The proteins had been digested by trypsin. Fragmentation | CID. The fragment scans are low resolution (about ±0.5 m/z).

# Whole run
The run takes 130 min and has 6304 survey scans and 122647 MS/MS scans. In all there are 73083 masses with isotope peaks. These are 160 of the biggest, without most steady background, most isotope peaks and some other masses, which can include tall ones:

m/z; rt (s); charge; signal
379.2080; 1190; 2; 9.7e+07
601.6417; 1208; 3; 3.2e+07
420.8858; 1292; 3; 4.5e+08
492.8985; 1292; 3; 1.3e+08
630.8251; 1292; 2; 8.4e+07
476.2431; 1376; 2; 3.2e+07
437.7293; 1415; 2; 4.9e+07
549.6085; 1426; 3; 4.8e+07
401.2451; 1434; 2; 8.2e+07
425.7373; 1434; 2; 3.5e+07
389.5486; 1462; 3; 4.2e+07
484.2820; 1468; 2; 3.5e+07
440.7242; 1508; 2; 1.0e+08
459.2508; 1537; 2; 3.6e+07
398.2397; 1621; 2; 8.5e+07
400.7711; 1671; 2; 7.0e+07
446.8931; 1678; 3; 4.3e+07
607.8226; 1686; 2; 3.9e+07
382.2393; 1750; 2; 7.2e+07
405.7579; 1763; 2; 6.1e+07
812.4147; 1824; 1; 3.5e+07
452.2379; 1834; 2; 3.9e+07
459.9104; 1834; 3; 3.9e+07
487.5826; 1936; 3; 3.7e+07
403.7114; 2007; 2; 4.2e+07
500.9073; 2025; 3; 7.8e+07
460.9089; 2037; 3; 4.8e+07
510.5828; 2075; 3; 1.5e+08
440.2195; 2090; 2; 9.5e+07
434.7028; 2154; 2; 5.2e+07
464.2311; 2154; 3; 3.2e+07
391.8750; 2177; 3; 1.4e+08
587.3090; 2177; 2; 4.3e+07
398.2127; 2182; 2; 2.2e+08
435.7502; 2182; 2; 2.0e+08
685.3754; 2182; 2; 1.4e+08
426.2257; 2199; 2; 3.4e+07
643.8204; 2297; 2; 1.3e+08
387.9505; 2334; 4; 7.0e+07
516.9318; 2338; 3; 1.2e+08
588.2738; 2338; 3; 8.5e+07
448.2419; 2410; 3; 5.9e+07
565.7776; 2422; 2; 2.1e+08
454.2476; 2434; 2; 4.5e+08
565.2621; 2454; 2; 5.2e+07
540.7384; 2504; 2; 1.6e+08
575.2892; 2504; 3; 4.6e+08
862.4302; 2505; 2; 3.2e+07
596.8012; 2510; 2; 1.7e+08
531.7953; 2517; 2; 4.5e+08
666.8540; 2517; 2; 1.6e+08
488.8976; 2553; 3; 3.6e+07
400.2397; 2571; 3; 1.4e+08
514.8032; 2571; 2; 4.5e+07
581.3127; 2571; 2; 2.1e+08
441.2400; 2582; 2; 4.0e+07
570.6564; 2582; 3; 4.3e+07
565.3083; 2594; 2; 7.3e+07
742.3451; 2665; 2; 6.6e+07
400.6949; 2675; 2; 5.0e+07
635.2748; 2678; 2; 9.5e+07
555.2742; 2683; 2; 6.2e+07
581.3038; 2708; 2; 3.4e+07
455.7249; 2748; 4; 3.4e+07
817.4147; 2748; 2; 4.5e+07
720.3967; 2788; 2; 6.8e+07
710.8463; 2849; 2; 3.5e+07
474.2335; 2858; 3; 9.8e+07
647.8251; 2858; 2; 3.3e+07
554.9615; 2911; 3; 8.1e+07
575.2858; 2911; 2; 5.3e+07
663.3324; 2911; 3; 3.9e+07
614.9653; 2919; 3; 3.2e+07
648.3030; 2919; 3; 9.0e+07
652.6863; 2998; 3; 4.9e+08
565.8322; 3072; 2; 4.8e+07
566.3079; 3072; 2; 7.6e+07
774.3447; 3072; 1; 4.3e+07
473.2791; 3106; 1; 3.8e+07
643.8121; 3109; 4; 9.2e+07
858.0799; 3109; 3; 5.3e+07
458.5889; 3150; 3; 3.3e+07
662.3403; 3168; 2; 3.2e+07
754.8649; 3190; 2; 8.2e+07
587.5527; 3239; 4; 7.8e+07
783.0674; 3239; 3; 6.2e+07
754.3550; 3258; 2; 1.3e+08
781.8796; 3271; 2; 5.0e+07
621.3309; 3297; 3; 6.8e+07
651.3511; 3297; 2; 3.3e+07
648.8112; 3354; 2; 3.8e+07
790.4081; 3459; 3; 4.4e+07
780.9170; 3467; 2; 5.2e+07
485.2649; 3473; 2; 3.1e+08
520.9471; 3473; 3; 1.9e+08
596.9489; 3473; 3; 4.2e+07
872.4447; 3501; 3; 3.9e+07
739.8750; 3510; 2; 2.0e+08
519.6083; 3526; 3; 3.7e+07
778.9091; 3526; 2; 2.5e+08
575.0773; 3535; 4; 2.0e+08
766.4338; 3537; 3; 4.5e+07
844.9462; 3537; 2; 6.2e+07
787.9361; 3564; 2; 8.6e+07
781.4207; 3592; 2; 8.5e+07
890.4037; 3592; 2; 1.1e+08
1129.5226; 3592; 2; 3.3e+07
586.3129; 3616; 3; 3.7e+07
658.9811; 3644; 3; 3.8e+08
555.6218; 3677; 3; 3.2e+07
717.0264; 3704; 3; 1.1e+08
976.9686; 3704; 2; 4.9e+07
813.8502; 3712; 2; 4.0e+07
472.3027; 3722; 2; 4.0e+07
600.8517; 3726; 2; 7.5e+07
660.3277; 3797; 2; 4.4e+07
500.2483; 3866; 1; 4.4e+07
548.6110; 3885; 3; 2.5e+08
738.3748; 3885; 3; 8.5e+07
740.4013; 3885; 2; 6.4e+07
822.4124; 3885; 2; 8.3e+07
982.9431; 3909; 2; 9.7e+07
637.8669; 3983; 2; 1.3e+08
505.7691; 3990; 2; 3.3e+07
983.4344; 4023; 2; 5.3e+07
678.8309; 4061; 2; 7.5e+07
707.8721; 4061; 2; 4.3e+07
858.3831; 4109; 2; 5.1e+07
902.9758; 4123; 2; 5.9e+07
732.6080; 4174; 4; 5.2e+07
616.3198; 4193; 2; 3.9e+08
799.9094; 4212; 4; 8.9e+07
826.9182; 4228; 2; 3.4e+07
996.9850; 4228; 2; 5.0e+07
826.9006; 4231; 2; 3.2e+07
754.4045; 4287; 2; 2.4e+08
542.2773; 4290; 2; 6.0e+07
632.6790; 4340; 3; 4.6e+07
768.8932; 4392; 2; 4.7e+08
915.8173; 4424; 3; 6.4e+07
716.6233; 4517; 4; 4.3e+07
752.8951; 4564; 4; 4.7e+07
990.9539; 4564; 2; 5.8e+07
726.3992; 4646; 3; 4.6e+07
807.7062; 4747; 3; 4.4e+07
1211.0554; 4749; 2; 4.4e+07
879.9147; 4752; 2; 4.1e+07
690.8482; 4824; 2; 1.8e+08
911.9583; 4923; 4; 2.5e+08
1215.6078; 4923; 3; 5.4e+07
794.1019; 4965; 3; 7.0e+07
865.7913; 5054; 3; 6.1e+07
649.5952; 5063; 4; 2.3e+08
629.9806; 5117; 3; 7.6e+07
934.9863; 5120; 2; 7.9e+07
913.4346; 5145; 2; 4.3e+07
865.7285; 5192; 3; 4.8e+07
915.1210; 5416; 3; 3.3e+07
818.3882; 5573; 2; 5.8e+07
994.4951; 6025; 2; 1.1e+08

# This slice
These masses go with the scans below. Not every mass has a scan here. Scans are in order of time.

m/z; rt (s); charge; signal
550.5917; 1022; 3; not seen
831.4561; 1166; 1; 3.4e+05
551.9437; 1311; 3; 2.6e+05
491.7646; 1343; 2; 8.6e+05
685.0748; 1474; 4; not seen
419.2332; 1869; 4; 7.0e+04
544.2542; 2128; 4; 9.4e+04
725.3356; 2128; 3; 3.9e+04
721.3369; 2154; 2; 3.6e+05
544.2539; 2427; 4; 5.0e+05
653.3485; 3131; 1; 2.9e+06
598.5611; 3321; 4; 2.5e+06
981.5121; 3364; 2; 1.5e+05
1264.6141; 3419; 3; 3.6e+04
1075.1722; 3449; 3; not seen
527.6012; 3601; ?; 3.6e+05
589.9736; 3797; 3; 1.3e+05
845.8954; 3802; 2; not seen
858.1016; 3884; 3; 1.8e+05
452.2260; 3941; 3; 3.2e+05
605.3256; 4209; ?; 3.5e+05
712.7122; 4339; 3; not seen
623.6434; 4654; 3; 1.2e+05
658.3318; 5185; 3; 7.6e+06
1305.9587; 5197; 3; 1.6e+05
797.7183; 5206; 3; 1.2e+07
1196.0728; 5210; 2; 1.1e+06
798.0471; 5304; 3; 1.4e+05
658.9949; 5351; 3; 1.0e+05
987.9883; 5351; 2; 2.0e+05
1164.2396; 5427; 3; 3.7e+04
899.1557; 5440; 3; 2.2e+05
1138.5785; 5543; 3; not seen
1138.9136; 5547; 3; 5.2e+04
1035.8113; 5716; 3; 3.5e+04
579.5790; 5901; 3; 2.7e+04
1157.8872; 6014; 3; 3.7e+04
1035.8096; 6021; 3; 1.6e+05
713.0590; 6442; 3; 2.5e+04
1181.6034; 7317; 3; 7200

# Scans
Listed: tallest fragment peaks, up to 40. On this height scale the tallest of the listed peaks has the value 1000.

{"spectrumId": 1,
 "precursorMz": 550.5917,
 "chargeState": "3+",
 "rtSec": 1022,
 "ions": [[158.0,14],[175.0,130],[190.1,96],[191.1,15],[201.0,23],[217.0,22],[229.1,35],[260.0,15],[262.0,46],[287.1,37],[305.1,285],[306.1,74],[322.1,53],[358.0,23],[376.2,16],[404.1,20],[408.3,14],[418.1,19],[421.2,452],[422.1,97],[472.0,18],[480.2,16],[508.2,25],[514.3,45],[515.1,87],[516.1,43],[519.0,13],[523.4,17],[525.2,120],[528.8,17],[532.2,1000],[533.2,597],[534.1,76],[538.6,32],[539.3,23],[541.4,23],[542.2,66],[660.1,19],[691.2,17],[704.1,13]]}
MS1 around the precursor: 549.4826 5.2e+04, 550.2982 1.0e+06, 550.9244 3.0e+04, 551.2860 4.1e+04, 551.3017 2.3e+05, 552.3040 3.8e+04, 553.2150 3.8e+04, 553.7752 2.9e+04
Putative IDs:
  MAKAGDIQSGGSDQER - very likely, 90%
Fragment matches: {"y10^2": 538.6, "y2-NH3": 287.1, "y1 or a2": 175.0}

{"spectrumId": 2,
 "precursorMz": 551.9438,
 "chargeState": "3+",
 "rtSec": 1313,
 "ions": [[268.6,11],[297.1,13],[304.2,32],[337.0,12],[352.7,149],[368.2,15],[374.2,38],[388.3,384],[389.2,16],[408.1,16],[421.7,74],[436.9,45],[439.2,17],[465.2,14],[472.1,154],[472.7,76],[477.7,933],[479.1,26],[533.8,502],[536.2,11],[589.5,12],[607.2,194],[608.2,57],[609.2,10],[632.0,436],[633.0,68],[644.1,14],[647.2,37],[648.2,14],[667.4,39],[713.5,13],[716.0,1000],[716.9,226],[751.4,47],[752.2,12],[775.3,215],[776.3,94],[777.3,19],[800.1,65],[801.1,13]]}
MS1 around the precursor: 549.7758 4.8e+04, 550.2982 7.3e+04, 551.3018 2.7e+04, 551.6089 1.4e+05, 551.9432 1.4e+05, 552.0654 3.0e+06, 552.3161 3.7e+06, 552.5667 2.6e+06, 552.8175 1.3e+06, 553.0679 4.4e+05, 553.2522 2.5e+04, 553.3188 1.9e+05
Putative IDs:
  M[Oxidation]SETAPAAPAAPAPVEK - very likely, 90%
Fragment matches: {"b7^2": 352.7, "b8": 775.3, "b8^2": 388.3, "b9^2": 436.9, "y4 or b10^2": 472.1, "b8 13C": 776.3}

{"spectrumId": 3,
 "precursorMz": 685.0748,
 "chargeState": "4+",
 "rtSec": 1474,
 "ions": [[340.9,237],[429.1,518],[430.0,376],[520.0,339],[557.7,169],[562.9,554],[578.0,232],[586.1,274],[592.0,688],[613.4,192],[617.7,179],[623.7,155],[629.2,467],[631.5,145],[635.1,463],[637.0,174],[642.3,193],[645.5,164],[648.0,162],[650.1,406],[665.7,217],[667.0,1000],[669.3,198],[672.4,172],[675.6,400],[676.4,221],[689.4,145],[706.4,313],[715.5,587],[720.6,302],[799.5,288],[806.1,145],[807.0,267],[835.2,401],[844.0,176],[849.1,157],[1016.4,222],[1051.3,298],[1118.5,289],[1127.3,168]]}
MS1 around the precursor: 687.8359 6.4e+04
Putative IDs:
  RGETPQPRPGHTDQESEEQQQFR - near certain, 99%
Fragment matches: {"y4": 578.0, "y6": 835.2, "y8": 1051.3, "b6": 669.3, "b13^2": 715.5, "b14^3": 520.0, "b15^2": 844.0, "b15^3": 562.9, "b16^3": 592.0, "b17^3": 635.1, "b18^2": 1016.4, "b19^3": 720.6, "b21^3": 806.1, "y5 or b13-H2O^2": 706.4}

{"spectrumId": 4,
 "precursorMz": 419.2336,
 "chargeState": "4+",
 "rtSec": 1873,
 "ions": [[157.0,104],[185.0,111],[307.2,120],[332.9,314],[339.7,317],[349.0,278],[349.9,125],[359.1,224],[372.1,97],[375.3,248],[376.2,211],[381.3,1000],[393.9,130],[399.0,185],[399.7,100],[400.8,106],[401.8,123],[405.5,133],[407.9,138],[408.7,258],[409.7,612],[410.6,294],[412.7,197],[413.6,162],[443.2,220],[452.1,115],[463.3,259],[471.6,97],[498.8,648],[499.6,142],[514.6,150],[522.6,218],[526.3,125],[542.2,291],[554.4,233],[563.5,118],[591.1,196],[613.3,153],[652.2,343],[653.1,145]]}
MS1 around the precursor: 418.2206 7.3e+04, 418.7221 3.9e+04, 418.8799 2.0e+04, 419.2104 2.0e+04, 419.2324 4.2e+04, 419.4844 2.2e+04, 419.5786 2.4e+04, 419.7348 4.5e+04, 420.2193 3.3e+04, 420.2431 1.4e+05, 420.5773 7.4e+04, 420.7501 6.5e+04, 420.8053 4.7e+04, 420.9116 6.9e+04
Putative IDs:
  KPEPPEAEVPEVPKK - near certain, 99%
Fragment matches: {"y3": 372.1, "y7^2": 399.0, "y8^2": 463.3, "y9^2": 498.8, "y9^3": 332.9, "y10^2": 563.5, "b4": 452.1, "b6^2": 339.7, "b7^2": 375.3, "b12^2": 652.2}

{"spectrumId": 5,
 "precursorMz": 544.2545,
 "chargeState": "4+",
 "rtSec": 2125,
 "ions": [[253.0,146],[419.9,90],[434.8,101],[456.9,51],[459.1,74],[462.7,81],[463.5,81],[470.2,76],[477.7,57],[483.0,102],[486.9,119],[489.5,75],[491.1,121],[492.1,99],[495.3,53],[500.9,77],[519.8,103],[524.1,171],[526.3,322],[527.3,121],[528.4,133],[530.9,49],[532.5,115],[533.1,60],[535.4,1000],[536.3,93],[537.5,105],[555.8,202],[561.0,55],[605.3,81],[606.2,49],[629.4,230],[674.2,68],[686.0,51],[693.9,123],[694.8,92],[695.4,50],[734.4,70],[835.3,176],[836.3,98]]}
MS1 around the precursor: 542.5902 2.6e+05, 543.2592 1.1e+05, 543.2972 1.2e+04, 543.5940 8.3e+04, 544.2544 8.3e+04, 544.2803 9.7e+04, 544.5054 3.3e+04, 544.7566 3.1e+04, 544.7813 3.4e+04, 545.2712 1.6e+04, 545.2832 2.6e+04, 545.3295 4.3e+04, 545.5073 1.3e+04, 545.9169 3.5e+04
Putative IDs:
  KMEGDLNEM[Oxidation]EIQLNHSNR - very likely, 90%
Fragment matches: {"y7^2": 434.8, "y9^2": 555.8, "y11^2": 693.9, "b5": 561.0, "b6": 674.2, "b8^2": 459.1, "y10^2 or b16^3": 629.4}

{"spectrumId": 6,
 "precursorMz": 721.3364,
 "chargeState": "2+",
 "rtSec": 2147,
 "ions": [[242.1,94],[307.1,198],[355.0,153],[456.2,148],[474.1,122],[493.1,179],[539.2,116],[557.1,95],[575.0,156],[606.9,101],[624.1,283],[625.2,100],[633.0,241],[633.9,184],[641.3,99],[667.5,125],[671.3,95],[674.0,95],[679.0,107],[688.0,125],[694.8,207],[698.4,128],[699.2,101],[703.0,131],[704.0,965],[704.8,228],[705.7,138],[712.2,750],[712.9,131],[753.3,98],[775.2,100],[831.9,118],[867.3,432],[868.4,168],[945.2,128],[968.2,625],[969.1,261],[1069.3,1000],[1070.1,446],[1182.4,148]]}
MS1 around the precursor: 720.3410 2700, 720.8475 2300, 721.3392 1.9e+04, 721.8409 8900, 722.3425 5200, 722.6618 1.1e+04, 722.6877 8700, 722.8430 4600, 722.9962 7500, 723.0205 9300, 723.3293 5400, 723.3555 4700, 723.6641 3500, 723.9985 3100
Putative IDs:
  TGTLTTNQ[Deamidated]MSVC[Carbamidomethyl]K - very likely, 85%
  TGTLTTN[Deamidated]QMSVC[Carbamidomethyl]K - long shot, 10%
The fragments leave the site open.
Fragment matches (best match): {"y2": 307.1, "y4": 493.1, "y5": 624.1, "y6": 753.3, "y7": 867.3, "y8": 968.2, "y9": 1069.3, "y10": 1182.4, "b5": 474.1, "b6": 575.0, "b3-H2O": 242.1, "b4-H2O": 355.0, "b5-H2O": 456.2, "b6-H2O": 557.1, "b7-H2O or y12^2": 671.3, "parent-H2O^2": 712.2, "y5 13C": 625.2, "y7 13C": 868.4, "y8 13C": 969.1, "y9 13C": 1070.1}

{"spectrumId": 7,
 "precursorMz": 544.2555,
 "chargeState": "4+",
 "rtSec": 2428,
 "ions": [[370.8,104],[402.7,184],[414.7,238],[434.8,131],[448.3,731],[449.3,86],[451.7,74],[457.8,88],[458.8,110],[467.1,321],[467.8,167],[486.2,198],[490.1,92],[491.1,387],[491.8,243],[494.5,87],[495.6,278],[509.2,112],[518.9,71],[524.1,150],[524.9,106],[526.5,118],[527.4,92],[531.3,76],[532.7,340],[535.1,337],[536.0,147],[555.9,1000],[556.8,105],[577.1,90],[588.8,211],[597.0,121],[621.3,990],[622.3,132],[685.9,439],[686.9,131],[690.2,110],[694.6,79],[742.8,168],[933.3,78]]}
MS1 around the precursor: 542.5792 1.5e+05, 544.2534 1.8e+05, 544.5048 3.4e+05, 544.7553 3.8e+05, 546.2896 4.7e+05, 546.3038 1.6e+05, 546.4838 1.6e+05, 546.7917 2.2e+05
Putative IDs:
  KM[Oxidation]EGDLNEMEIQLNHSNR - very likely, 90%
Fragment matches: {"y7^2": 434.8, "y9^2": 555.9, "y10^2": 621.3, "y10^3": 414.7, "y11^2": 685.9, "y11^3": 457.8, "y12^2": 742.8, "b5": 577.1, "b6": 690.2, "b7^2": 402.7, "b8": 933.3, "b8^2": 467.1, "b9^2": 532.7, "y11-H2O^3": 451.7}

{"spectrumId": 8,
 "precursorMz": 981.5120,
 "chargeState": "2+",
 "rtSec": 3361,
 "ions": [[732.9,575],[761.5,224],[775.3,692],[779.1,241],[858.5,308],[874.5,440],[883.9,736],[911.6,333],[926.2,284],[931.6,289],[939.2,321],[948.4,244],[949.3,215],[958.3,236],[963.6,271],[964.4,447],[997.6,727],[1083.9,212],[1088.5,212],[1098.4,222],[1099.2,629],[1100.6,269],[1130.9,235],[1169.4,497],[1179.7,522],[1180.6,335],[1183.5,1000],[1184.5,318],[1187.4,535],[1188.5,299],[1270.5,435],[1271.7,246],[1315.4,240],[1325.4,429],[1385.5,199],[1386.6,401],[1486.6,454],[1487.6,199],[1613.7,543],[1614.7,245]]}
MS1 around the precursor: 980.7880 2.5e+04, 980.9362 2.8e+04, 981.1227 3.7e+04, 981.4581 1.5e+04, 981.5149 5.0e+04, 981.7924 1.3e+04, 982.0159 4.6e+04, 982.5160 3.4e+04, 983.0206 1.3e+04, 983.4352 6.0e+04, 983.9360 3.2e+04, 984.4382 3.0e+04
Putative IDs:
  FTQVTDSPVLVQAQ[Deamidated]VNSK - toss-up, 45%
  FTQVTDSPVLVQAQVN[Deamidated]SK - toss-up, 45%
  FTQVTDSPVLVQ[Deamidated]AQVNSK - long shot, 5%
The fragments leave the site open.
Fragment matches (best match): {"y7": 775.3, "y8": 874.5, "y11": 1183.5, "y12": 1270.5, "y13": 1385.5, "y14": 1486.6, "b7": 779.1, "b10": 1088.5, "b11": 1187.4, "b12": 1315.4, "b13": 1386.6, "b9-NH3": 958.3, "b11-H2O": 1169.4, "y11 13C": 1184.5, "b11 13C": 1188.5, "y12 13C": 1271.7, "y14 13C": 1487.6}

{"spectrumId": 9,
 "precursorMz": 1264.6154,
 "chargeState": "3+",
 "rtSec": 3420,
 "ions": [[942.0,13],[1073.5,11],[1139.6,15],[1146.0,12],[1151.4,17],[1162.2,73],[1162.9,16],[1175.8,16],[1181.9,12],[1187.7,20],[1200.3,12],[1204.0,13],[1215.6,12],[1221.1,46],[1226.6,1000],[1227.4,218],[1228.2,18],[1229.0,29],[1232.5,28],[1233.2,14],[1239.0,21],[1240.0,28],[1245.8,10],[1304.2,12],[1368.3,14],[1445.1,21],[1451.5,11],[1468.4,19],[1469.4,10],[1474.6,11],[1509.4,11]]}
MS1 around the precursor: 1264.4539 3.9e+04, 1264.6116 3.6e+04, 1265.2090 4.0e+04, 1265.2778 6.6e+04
Putative IDs: no peptide assigned

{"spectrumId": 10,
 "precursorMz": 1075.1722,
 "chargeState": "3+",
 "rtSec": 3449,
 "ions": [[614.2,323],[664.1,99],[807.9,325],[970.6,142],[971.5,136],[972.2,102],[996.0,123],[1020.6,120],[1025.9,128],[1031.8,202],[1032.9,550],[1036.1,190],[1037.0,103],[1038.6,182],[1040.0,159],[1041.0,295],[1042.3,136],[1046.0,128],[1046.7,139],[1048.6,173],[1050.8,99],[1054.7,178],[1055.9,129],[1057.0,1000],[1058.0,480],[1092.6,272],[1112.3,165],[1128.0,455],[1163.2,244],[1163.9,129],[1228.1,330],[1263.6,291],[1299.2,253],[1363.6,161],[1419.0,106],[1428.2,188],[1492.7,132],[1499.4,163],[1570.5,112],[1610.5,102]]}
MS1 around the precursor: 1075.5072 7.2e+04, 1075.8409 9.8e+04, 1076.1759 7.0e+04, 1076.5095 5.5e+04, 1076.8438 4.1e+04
Putative IDs:
  [Acetyl]-AQKEEAAEAAAPASQNGDDLENLEDPEKLK - very likely, 90%
Fragment matches: {"y5": 614.2, "y11^2": 664.1, "y14^2": 807.9, "y17^2": 972.2, "y19^2": 1057.0, "y21^2": 1128.0, "y22^2": 1163.2, "y26^2": 1363.6, "y27^2": 1428.2, "b11": 1112.3, "y24^2 or b13-NH3": 1263.6}

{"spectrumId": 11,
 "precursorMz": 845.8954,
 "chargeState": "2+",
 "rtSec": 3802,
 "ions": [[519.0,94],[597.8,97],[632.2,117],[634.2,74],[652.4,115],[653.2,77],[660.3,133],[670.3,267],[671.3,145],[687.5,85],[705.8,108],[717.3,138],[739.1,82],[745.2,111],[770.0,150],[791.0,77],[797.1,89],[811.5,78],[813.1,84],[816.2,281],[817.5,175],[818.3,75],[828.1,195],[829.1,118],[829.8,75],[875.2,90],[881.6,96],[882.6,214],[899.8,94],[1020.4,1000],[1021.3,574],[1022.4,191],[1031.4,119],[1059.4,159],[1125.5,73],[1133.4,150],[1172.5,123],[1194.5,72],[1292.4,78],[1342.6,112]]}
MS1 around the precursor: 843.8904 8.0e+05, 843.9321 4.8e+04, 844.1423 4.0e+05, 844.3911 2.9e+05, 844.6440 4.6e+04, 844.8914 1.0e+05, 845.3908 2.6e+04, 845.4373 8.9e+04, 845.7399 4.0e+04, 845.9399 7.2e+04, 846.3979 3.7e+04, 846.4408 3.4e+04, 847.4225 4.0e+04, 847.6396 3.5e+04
Putative IDs:
  MKEEEVEALLAGQED - likely, 80%
Fragment matches: {"y5": 519.0, "y6": 632.2, "y7": 745.2, "y8": 816.2, "b7": 875.2, "b9": 1059.4, "b10": 1172.5}

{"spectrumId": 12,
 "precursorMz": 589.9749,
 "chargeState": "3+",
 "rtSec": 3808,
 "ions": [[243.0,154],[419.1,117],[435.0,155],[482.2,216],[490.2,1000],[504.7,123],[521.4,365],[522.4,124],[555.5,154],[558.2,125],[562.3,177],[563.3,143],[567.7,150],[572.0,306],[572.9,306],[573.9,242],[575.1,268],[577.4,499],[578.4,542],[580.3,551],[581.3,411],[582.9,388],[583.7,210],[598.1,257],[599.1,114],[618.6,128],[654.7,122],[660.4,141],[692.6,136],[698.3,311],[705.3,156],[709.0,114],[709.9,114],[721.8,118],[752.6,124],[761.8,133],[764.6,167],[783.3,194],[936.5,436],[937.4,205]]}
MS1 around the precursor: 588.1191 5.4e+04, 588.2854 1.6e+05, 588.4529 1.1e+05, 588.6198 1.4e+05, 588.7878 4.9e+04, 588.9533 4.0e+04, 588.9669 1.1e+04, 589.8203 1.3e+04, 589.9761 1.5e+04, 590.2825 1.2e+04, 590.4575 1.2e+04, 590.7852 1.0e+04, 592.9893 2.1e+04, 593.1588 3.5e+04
Putative IDs:
  FVVHGLTTGEQ[Deamidated]YIFR - long shot, 30%
Fragment matches: {"y4": 598.1, "y9^2": 558.2, "y13^2": 761.8, "b10^2": 521.4, "y4-H2O": 580.3, "y4 13C": 599.1}

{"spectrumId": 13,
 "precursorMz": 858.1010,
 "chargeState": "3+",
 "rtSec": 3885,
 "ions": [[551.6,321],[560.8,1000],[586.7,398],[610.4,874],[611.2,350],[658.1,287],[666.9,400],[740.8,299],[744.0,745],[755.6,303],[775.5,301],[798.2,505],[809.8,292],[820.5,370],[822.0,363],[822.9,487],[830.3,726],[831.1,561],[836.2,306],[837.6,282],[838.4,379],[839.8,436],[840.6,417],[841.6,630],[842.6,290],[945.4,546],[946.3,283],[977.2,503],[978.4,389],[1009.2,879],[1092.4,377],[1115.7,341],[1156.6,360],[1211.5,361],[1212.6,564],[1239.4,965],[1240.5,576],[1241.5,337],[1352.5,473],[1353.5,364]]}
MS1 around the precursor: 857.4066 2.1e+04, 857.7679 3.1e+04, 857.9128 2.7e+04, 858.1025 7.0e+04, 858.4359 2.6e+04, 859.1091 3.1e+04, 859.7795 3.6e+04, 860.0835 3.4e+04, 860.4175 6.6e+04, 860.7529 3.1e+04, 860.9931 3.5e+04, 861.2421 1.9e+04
Putative IDs:
  EIVNVGHSFHVIFDDSSNQSVLK picked at isotope +1 - likely, 80%
Fragment matches: {"y7": 775.5, "y9": 977.2, "y10": 1092.4, "y11": 1239.4, "y12": 1352.5, "y18^2": 1009.2, "y20^2": 1115.7, "b8": 836.2, "b10^2": 560.8, "b11^2": 610.4, "b12^2": 666.9, "b13^2": 740.8, "b14^2": 798.2, "b21^2": 1156.6, "b12-H2O^2 or b12-NH3^2": 658.1, "y9 13C": 978.4, "y11 13C": 1240.5, "y12 13C": 1353.5}

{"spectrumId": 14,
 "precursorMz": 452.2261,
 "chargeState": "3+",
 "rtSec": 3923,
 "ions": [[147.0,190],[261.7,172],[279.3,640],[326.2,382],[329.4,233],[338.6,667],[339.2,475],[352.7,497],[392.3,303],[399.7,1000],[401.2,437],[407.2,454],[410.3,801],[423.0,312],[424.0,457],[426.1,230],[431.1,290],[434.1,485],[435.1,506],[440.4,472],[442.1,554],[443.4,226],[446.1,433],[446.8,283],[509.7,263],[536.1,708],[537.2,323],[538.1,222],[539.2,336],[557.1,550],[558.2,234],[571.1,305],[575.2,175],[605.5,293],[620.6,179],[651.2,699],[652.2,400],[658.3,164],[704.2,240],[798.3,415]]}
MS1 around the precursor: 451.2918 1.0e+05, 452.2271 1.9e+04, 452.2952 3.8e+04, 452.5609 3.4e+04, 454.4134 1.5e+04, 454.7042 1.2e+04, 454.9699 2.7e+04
Putative IDs:
  DGRIDFDEFLK - near certain, 99%
Fragment matches: {"y1": 147.0, "y3": 407.2, "y4": 536.1, "y5": 651.2, "y5^2": 326.2, "y6": 798.3, "y6^2": 399.7, "y10^2": 620.6, "b4": 442.1, "b5": 557.1, "b5^2": 279.3, "b6": 704.2, "b6^2": 352.7, "b7^2": 410.3, "parent-H2O^3": 446.1, "y4 13C": 537.2, "b5 13C": 558.2}

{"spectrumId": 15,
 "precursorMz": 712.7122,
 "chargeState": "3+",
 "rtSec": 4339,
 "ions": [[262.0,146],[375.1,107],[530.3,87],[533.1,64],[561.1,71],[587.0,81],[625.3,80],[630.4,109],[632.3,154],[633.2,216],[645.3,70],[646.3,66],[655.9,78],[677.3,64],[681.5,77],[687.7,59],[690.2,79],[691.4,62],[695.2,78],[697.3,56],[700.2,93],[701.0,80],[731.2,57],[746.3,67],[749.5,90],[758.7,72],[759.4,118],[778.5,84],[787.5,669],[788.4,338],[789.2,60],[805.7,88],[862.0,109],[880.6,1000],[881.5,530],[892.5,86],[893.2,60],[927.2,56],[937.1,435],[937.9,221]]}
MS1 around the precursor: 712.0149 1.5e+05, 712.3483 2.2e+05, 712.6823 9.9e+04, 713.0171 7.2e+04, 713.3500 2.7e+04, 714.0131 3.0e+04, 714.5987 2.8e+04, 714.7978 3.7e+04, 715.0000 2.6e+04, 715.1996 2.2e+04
Putative IDs:
  LLQADREHLPVKPDTM[Oxidation]EK - toss-up, 50%
Fragment matches: {"y11^2": 655.9, "b6": 697.3, "b13^2": 749.5}

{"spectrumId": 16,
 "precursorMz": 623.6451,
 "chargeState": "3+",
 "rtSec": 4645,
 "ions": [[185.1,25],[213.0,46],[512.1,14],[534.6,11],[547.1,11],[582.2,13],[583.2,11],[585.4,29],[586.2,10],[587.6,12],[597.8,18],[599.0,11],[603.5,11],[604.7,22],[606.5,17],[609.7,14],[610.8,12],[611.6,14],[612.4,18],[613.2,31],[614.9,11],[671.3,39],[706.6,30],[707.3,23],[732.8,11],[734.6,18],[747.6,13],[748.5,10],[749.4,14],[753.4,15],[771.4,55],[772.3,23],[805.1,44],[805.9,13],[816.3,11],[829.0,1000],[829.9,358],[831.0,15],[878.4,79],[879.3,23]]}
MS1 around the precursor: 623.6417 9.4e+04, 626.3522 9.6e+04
Putative IDs:
  LVDEAFQDLMTEVCKK - near certain, 99%
Fragment matches: {"y6": 707.3, "y11^2": 671.3, "y13^2": 771.4, "y14^2": 829.0, "y15^2": 878.4, "b2": 213.0, "a2": 185.1}

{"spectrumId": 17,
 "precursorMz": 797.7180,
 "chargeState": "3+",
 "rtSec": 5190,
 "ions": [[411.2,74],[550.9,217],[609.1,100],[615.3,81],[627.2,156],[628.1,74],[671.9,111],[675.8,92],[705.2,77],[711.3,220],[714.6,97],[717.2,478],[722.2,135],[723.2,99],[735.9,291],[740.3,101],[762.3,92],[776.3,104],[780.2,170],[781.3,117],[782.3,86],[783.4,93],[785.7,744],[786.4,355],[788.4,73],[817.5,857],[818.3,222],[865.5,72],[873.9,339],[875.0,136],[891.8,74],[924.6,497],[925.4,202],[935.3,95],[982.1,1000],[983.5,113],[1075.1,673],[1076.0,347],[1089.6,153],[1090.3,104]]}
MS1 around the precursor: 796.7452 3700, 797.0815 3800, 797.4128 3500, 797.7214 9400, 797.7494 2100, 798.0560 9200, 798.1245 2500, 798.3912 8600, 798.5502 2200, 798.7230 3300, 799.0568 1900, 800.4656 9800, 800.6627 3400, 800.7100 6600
Putative IDs:
  ELWDTLYQLETDKFEFGEK - near certain, 99%
Fragment matches: {"y5": 609.1, "y9^2": 550.9, "y10^2": 615.3, "y11^2": 671.9, "y12^2": 735.9, "y13^2": 817.5, "y14^2": 873.9, "y15^2": 924.6, "y16^2": 982.1, "y17^2": 1075.1, "y17^3": 717.2, "b14^2": 891.8, "b3-H2O": 411.2, "b5-H2O": 627.2, "b6-H2O": 740.3, "b5-H2O 13C": 628.1}

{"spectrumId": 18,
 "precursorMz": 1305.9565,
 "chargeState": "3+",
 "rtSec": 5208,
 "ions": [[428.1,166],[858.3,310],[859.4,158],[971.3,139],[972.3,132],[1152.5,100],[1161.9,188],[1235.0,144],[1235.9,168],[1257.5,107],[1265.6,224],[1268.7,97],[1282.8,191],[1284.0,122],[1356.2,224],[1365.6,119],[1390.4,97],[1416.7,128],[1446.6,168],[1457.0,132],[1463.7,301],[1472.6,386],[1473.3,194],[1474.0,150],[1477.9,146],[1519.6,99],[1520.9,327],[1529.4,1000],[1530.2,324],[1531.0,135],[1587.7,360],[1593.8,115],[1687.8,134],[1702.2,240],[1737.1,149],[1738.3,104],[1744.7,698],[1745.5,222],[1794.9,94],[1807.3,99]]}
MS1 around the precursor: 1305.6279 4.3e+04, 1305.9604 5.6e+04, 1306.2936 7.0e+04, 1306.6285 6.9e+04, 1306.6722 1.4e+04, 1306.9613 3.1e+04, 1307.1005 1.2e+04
Putative IDs:
  GGQAQATQGYLEDEHAGAHAEEAFFNTILPAFDPALK picked at isotope +1 - toss-up, 40%
  GGQAQATQ[Deamidated]GYLEDEHAGAHAEEAFFNTILPAFDPALK - long shot, 5%
The 1 Da shift has two readings: isotope or deamidation.
Fragment matches (best match): {"y4": 428.1, "y8": 858.3, "y9": 971.3, "y13": 1446.6, "y14": 1593.8, "y25^2": 1356.2, "y29^2": 1587.7, "y31^2": 1702.2, "y32^2": 1737.1, "b23^2": 1161.9, "b24^2": 1235.0, "b26^2": 1365.6, "b28^2": 1472.6, "b29^2": 1529.4, "b33^2": 1744.7, "b28-H2O^2": 1463.7, "b23-H2O^2 or y32-H2O^3": 1152.5, "y8 13C": 859.4}

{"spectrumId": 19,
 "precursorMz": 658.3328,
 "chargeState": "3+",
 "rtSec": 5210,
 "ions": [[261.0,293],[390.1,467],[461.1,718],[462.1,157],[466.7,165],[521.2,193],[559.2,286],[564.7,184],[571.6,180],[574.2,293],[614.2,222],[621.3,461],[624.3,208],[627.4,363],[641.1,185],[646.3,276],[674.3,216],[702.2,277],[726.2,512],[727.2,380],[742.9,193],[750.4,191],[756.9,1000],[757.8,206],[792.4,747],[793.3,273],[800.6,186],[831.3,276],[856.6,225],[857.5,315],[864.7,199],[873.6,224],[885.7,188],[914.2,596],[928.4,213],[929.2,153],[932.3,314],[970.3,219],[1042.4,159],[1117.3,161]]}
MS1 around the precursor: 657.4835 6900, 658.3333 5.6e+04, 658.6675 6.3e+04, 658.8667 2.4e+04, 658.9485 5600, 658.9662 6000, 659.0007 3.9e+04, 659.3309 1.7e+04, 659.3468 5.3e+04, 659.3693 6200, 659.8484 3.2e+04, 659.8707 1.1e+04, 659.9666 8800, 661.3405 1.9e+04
Putative IDs:
  NLQQEISDLTEQIAEGGK - near certain, 99%
Fragment matches: {"y3": 261.0, "y4": 390.1, "y5": 461.1, "y6": 574.2, "y7": 702.2, "y8": 831.3, "y9": 932.3, "y9^2": 466.7, "y12^2": 624.3, "y16^2": 873.6, "b6": 726.2, "b8": 928.4, "b9^2": 521.2, "b13^2": 756.9, "b14^2": 792.4, "b16^2": 885.7, "b17^2": 914.2, "b11-H2O^2": 627.4, "y5 13C": 462.1, "b8 13C": 929.2}

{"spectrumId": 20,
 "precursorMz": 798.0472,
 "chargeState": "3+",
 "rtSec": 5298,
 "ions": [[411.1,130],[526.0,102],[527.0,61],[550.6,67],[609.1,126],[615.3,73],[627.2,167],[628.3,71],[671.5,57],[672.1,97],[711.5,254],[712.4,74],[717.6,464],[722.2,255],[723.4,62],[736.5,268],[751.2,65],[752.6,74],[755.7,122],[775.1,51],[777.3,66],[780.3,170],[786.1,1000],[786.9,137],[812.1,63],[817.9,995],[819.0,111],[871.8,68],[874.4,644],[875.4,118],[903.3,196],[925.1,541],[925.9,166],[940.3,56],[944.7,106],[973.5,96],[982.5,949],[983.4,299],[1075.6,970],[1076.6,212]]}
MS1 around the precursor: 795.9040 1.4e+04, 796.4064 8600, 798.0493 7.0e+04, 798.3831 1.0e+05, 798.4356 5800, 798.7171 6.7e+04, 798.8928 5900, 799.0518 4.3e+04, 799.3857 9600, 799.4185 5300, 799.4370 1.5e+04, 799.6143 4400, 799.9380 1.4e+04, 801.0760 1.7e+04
Relative to scan 17, the neutral mass is about 0.99 Da heavier. The peaks in common include that scan's y5, y10^2, y11^2, y13^2, y14^2, y15^2, y16^2 and y17^3.
Putative IDs:
  ELWDTLYQ[Deamidated]LETDKFEFGEK - very likely, 90%
Fragment matches: {"y5": 609.1, "y10^2": 615.3, "y11^2": 672.1, "y12^2": 736.5, "y13^2": 817.9, "y14^2": 874.4, "y15^2": 925.1, "y16^2": 982.5, "y17^2": 1075.6, "y17^3": 717.6, "y16-H2O^2": 973.5, "b5-H2O": 627.2, "b7-H2O": 903.3, "b8^2 or b4-H2O": 526.0, "b5-H2O 13C": 628.3}

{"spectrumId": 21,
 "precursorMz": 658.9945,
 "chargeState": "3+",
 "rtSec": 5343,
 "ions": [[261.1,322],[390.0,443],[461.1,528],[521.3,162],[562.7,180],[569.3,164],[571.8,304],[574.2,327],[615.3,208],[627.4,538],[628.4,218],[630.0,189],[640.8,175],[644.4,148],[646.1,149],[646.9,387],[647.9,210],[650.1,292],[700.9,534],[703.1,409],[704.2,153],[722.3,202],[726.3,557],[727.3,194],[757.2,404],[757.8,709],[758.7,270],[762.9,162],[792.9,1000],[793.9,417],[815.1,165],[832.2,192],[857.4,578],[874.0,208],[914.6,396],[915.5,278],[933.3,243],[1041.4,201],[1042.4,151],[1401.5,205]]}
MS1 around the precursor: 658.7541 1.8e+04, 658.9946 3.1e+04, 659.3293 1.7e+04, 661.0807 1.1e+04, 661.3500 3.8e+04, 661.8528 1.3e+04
Putative IDs:
  NLQQEISDLTEQ[Deamidated]IAEGGK picked at isotope +1 - very likely, 90%
Fragment matches: {"y3": 261.1, "y4": 390.0, "y5": 461.1, "y6": 574.2, "y7": 703.1, "y8": 832.2, "y9": 933.3, "y16^2": 874.0, "b6": 726.3, "b9": 1041.4, "b9^2": 521.3, "b10^2": 571.8, "b12^2": 700.9, "b13^2": 757.8, "b14^2": 792.9, "b15^2": 857.4, "b17^2": 914.6, "b10-H2O^2": 562.7, "b11-H2O^2": 627.4, "y7 13C": 704.2, "b6 13C": 727.3, "b9 13C": 1042.4}

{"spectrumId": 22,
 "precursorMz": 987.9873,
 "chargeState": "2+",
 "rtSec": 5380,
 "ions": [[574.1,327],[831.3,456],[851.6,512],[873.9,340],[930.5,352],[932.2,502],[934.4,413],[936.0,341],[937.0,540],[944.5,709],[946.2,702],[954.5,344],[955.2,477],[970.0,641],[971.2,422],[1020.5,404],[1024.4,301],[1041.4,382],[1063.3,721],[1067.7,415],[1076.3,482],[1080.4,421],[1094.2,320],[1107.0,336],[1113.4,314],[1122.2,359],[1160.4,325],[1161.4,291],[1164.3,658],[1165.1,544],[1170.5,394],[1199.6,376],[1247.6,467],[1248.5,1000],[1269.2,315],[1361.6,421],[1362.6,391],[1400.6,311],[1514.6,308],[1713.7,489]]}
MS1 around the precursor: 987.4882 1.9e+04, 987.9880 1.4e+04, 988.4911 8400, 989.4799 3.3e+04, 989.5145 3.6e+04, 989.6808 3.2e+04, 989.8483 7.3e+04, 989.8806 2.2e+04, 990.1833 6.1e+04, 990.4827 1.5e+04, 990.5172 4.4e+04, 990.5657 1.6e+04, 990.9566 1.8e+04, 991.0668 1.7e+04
Putative IDs:
  NLQQEISDLTEQ[Deamidated]IAEGGK picked at isotope +1 - toss-up, 50%
  N[Deamidated]LQQEISDLTEQIAEGGK picked at isotope +1 - long shot, 20%
Fragment matches (best match): {"y6": 574.1, "y12": 1248.5, "y13": 1361.6, "y16^2": 873.9, "y17^2": 930.5, "b9": 1041.4, "b12": 1400.6, "b15": 1713.7, "y13 13C": 1362.6}

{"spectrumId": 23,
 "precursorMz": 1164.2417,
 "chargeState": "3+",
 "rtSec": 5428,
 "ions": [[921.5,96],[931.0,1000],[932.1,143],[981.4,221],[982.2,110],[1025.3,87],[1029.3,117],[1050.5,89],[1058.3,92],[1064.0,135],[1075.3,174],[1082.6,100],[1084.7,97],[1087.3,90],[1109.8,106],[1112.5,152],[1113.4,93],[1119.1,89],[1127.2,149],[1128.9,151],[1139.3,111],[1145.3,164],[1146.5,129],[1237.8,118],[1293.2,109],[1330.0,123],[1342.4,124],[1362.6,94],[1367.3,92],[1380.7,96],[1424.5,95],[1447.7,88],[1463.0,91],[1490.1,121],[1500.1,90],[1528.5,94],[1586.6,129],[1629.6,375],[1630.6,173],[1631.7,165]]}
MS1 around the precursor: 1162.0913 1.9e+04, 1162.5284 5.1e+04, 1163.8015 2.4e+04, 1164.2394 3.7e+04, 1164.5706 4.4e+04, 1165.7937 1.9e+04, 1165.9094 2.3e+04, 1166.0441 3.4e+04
Putative IDs:
  LLDVWGC[Carbamidomethyl]NAALEWTPPQDTGNTELLGYTVQK picked at isotope +1 - toss-up, 60%
Fragment matches: {"y8": 921.5, "y9": 1050.5, "y17^2": 931.0, "y18^2": 981.4, "y20^2": 1139.3, "b9": 1029.3, "b12": 1342.4, "b13": 1528.5, "b14": 1629.6, "b19^2": 1084.7, "b14 13C": 1630.6}

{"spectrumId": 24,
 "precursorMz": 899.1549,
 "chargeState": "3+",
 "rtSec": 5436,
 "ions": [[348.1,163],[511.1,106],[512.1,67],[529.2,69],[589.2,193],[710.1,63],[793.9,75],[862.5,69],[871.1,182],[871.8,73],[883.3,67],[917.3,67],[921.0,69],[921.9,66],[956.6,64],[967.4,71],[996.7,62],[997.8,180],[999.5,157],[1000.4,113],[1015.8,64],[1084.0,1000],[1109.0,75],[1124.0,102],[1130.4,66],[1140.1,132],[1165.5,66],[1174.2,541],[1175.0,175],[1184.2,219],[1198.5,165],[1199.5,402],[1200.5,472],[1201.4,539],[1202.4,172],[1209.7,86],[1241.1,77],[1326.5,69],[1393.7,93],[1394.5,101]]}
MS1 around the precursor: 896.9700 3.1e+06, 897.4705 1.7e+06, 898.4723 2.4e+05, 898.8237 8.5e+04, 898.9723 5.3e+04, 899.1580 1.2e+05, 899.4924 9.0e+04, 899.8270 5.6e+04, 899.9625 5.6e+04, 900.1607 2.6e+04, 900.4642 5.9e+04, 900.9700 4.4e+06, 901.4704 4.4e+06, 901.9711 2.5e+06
Putative IDs:
  TNISLPLDTPAMLQAQINALQISNK picked at isotope +1 - likely, 75%
  TNISLPLDTPAMLQAQ[Deamidated]INALQISNK - long shot, 5%
  TNISLPLDTPAMLQ[Deamidated]AQINALQISNK - long shot, 5%
Fragment matches (best match): {"y3": 348.1, "y5": 589.2, "y11": 1199.5, "y17^2": 921.0, "y20^2": 1084.0, "y21^2": 1140.1, "b5": 529.2, "b22^2": 1174.2, "b5-H2O": 511.1}

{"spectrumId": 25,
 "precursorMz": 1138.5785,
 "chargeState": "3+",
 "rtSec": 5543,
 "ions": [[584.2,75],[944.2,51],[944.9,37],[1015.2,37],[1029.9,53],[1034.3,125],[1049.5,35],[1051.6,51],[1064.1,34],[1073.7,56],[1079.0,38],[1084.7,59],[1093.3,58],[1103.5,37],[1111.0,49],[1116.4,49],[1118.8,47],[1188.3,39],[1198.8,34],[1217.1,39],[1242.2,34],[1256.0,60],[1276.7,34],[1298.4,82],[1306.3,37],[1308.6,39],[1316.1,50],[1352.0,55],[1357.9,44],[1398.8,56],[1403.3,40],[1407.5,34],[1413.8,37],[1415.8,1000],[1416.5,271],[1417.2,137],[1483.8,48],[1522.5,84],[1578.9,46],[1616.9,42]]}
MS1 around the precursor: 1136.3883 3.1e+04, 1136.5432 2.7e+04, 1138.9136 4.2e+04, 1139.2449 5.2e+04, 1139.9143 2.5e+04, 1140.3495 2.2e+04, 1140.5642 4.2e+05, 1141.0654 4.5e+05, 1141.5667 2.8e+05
Putative IDs:
  WALGGVPLQC[Carbamidomethyl]NEMNDITVEQGTLYLLTLHK - toss-up, 60%
Fragment matches: {"y12": 1415.8, "y27^2": 1522.5, "y28^2": 1578.9, "b6": 584.2, "y9-NH3": 1084.7, "y12-NH3": 1398.8, "b12-NH3": 1308.6}

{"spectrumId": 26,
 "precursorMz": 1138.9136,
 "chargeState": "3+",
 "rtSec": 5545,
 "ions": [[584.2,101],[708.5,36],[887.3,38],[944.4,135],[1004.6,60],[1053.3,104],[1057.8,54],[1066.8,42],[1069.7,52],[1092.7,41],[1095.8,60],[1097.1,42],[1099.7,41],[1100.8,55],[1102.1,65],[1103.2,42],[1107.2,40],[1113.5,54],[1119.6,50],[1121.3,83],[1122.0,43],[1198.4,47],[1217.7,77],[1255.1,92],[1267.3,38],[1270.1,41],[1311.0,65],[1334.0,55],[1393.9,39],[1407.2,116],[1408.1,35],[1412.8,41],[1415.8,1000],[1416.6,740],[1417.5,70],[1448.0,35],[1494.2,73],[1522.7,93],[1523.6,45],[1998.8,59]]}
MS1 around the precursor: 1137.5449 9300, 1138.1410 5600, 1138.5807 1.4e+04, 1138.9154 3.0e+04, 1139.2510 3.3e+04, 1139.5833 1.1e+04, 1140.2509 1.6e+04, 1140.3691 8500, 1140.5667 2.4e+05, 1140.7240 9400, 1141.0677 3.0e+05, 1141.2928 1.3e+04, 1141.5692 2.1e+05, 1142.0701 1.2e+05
Putative IDs:
  WALGGVPLQC[Carbamidomethyl]NEMNDITVEQGTLYLLTLHK picked at isotope +1 - long shot, 30%
  WALGGVPLQC[Carbamidomethyl]NEMNDITVEQ[Deamidated]GTLYLLTLHK - long shot, 15%
The 1 Da shift has two readings: isotope or deamidation.
Fragment matches (best match): {"y7": 887.3, "y12^2": 708.5, "y24^3": 944.4, "y27^2": 1522.7, "y28^3": 1053.3, "b6": 584.2, "b18": 1998.8, "b20-H2O^2": 1119.6, "b23-H2O^2": 1255.1, "y24-NH3^2 or y24-H2O^2": 1407.2, "y12 or y24^2": 1415.8}

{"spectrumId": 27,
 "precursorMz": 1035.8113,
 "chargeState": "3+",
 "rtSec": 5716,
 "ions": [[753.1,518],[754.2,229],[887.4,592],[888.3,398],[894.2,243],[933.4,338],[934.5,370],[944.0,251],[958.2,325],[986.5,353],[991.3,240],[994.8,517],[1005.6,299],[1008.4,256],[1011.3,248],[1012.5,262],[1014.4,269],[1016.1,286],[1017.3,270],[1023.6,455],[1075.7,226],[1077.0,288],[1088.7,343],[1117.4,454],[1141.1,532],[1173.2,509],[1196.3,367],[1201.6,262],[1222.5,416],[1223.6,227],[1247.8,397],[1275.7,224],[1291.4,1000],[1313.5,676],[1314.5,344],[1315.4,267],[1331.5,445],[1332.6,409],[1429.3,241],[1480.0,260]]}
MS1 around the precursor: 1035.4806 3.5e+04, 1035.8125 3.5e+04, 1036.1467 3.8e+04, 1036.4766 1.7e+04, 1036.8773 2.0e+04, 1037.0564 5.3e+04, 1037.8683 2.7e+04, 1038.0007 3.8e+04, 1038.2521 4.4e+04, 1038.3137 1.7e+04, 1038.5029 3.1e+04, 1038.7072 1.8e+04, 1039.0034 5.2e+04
Putative IDs:
  AGQYDGLVELATIC[Carbamidomethyl]ALC[Carbamidomethyl]NDSSLDFNETK picked at isotope +1 - toss-up, 55%
Fragment matches: {"y6": 753.1, "y15^2": 887.4, "y16^2": 944.0, "y17^2": 994.8, "b9": 933.4, "b11": 1117.4, "b13": 1331.5, "b12-NH3": 1201.6, "b13-H2O": 1313.5, "b26^2 or y12": 1429.3, "y6 13C": 754.2, "b13-H2O 13C": 1314.5, "b13 13C": 1332.6}

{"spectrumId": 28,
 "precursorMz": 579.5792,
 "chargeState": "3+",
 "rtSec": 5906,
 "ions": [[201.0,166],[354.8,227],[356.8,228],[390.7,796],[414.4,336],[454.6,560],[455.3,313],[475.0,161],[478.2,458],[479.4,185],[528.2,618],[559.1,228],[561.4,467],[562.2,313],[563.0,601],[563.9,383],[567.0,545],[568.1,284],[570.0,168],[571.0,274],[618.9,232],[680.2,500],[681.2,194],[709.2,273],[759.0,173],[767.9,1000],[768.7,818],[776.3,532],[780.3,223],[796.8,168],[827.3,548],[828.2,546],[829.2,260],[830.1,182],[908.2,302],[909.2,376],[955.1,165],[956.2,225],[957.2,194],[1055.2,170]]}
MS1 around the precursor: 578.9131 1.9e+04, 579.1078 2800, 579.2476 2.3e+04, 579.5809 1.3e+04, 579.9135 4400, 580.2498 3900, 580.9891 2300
Putative IDs:
  TVMDDFAQFLDTCCK - very likely, 90%
Fragment matches: {"b2": 201.0, "b5": 562.2, "b6": 709.2, "b7": 780.3, "b7^2": 390.7, "b8": 908.2, "b8^2": 454.6, "b9^2": 528.2}

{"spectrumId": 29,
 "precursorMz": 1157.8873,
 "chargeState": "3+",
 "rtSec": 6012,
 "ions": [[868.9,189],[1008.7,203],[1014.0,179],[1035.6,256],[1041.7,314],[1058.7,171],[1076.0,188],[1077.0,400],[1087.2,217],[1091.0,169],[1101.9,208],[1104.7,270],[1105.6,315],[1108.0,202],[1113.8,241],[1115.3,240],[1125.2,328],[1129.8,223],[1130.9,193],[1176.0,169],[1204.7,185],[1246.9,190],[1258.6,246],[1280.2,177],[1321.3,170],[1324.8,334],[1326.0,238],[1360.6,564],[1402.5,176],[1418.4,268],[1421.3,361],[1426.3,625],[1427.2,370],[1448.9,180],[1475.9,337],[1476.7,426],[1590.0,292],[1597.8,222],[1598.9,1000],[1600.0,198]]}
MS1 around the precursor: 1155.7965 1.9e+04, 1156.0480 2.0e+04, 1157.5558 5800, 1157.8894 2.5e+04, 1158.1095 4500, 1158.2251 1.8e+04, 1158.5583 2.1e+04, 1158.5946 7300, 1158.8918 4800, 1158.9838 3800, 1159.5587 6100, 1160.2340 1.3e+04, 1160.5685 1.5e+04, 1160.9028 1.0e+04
Putative IDs:
  SADFVVEAIGTEVGTLGFSIEGPSQAKIEC[Carbamidomethyl]DDK picked at isotope +2 - toss-up, 60%
  SADFVVEAIGTEVGTLGFSIEGPSQ[Deamidated]AKIEC[Carbamidomethyl]DDK picked at isotope +1 - long shot, 10%
The 1 Da shift has two readings: isotope or deamidation.
Fragment matches (best match): {"y13": 1476.7, "y20^2": 1077.0, "y27^2": 1426.3, "y28^2": 1475.9, "y30^2": 1598.9, "b22^2": 1091.0, "b25^2": 1246.9, "a15": 1448.9}

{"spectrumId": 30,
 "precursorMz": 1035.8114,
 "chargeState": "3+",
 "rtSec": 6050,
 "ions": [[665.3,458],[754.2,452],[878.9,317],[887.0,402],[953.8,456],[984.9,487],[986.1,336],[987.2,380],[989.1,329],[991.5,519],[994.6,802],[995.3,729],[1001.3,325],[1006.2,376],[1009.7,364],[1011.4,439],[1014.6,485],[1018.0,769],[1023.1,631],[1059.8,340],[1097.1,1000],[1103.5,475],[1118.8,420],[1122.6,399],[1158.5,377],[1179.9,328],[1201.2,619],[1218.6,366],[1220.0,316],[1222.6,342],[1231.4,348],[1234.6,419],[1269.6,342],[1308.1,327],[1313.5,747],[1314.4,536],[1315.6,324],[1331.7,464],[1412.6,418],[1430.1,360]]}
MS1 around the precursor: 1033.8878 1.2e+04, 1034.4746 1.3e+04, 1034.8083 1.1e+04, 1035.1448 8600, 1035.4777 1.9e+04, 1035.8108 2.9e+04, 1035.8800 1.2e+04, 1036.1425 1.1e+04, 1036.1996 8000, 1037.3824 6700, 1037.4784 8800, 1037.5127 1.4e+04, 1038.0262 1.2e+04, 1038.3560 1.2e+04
Putative IDs:
  AGQYDGLVELATIC[Carbamidomethyl]ALC[Carbamidomethyl]NDSSLDFNETK picked at isotope +1 - long shot, 35%
Fragment matches: {"y11": 1269.6, "y17^2": 994.6, "b12": 1218.6, "b13": 1331.7}

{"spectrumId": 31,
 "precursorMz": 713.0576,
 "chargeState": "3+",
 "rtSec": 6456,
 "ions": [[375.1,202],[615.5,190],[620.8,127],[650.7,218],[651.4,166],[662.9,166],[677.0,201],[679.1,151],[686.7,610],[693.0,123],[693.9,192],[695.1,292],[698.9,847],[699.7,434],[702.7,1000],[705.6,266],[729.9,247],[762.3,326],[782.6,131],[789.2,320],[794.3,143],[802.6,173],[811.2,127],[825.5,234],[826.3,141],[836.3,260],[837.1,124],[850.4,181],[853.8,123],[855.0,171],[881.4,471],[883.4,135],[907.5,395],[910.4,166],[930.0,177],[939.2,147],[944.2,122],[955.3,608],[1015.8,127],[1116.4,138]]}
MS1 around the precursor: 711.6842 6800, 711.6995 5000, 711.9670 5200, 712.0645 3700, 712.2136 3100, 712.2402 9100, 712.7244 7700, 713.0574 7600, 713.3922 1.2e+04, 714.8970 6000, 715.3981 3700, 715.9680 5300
Putative IDs:
  VDQGTLFELILAANYLDIK picked at isotope +1 - toss-up, 55%
Fragment matches: {"y3": 375.1, "y5": 651.4, "y7": 836.3, "y8": 907.5, "y13^2": 762.3, "b10": 1116.4, "b12^2": 650.7, "b13^2": 686.7, "b16^2": 881.4, "b17^2": 939.2, "b17-H2O^2": 930.0, "y7 13C": 837.1}

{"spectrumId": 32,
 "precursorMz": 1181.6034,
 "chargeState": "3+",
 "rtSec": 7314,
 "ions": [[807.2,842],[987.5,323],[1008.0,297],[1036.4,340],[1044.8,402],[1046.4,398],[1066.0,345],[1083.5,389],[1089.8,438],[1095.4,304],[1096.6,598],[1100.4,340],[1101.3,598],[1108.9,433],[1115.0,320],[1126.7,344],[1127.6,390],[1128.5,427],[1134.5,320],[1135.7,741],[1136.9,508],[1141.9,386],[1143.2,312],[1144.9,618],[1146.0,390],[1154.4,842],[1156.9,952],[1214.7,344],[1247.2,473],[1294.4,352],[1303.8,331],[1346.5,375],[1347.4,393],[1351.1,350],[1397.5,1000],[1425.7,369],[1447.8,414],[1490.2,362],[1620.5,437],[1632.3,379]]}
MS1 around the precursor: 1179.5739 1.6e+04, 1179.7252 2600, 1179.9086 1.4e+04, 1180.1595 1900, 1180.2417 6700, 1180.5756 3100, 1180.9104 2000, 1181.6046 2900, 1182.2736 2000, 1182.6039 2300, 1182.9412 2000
Putative IDs: unidentified

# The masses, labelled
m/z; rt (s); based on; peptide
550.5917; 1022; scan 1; MAKAGDIQSGGSDQER
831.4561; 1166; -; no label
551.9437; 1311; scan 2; M[Oxidation]SETAPAAPAAPAPVEK
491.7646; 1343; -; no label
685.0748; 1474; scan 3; RGETPQPRPGHTDQESEEQQQFR
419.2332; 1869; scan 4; KPEPPEAEVPEVPKK
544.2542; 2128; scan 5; KMEGDLNEM[Oxidation]EIQLNHSNR
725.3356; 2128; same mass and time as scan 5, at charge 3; KMEGDLNEM[Oxidation]EIQLNHSNR
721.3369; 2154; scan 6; TGTLTTNQ[Deamidated]MSVC[Carbamidomethyl]K (site uncertain)
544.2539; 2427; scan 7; KM[Oxidation]EGDLNEMEIQLNHSNR
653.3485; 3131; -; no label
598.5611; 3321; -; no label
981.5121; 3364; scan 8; FTQVTDSPVLVQAQ[Deamidated]VNSK (site uncertain)
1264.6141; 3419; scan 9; no label
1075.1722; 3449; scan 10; [Acetyl]-AQKEEAAEAAAPASQNGDDLENLEDPEKLK
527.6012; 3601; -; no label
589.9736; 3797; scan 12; FVVHGLTTGEQ[Deamidated]YIFR (only a guess)
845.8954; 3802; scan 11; MKEEEVEALLAGQED (uncertain)
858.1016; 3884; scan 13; EIVNVGHSFHVIFDDSSNQSVLK picked at isotope +1 (uncertain)
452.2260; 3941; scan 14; DGRIDFDEFLK
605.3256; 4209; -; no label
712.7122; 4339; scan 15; LLQADREHLPVKPDTM[Oxidation]EK (uncertain)
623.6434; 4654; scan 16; LVDEAFQDLMTEVCKK
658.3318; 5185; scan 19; NLQQEISDLTEQIAEGGK
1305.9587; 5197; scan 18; GGQAQATQGYLEDEHAGAHAEEAFFNTILPAFDPALK picked at isotope +1 (only a guess)
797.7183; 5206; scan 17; ELWDTLYQLETDKFEFGEK
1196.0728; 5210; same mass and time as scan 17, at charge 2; ELWDTLYQLETDKFEFGEK
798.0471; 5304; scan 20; ELWDTLYQ[Deamidated]LETDKFEFGEK
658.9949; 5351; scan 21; NLQQEISDLTEQ[Deamidated]IAEGGK picked at isotope +1
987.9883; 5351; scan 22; NLQQEISDLTEQ[Deamidated]IAEGGK picked at isotope +1 (only a guess)
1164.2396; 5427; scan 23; LLDVWGC[Carbamidomethyl]NAALEWTPPQDTGNTELLGYTVQK picked at isotope +1 (uncertain)
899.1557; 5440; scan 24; TNISLPLDTPAMLQAQINALQISNK picked at isotope +1 (modification uncertain)
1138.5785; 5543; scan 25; WALGGVPLQC[Carbamidomethyl]NEMNDITVEQGTLYLLTLHK (uncertain)
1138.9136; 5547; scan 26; WALGGVPLQC[Carbamidomethyl]NEMNDITVEQGTLYLLTLHK picked at isotope +1 (only a guess)
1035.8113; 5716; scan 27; AGQYDGLVELATIC[Carbamidomethyl]ALC[Carbamidomethyl]NDSSLDFNETK picked at isotope +1 (uncertain)
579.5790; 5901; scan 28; TVMDDFAQFLDTCCK
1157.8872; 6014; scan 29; SADFVVEAIGTEVGTLGFSIEGPSQAKIEC[Carbamidomethyl]DDK picked at isotope +2 (uncertain)
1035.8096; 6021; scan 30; AGQYDGLVELATIC[Carbamidomethyl]ALC[Carbamidomethyl]NDSSLDFNETK picked at isotope +1 (only a guess)
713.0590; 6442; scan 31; VDQGTLFELILAANYLDIK picked at isotope +1 (uncertain)
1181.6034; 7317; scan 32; no label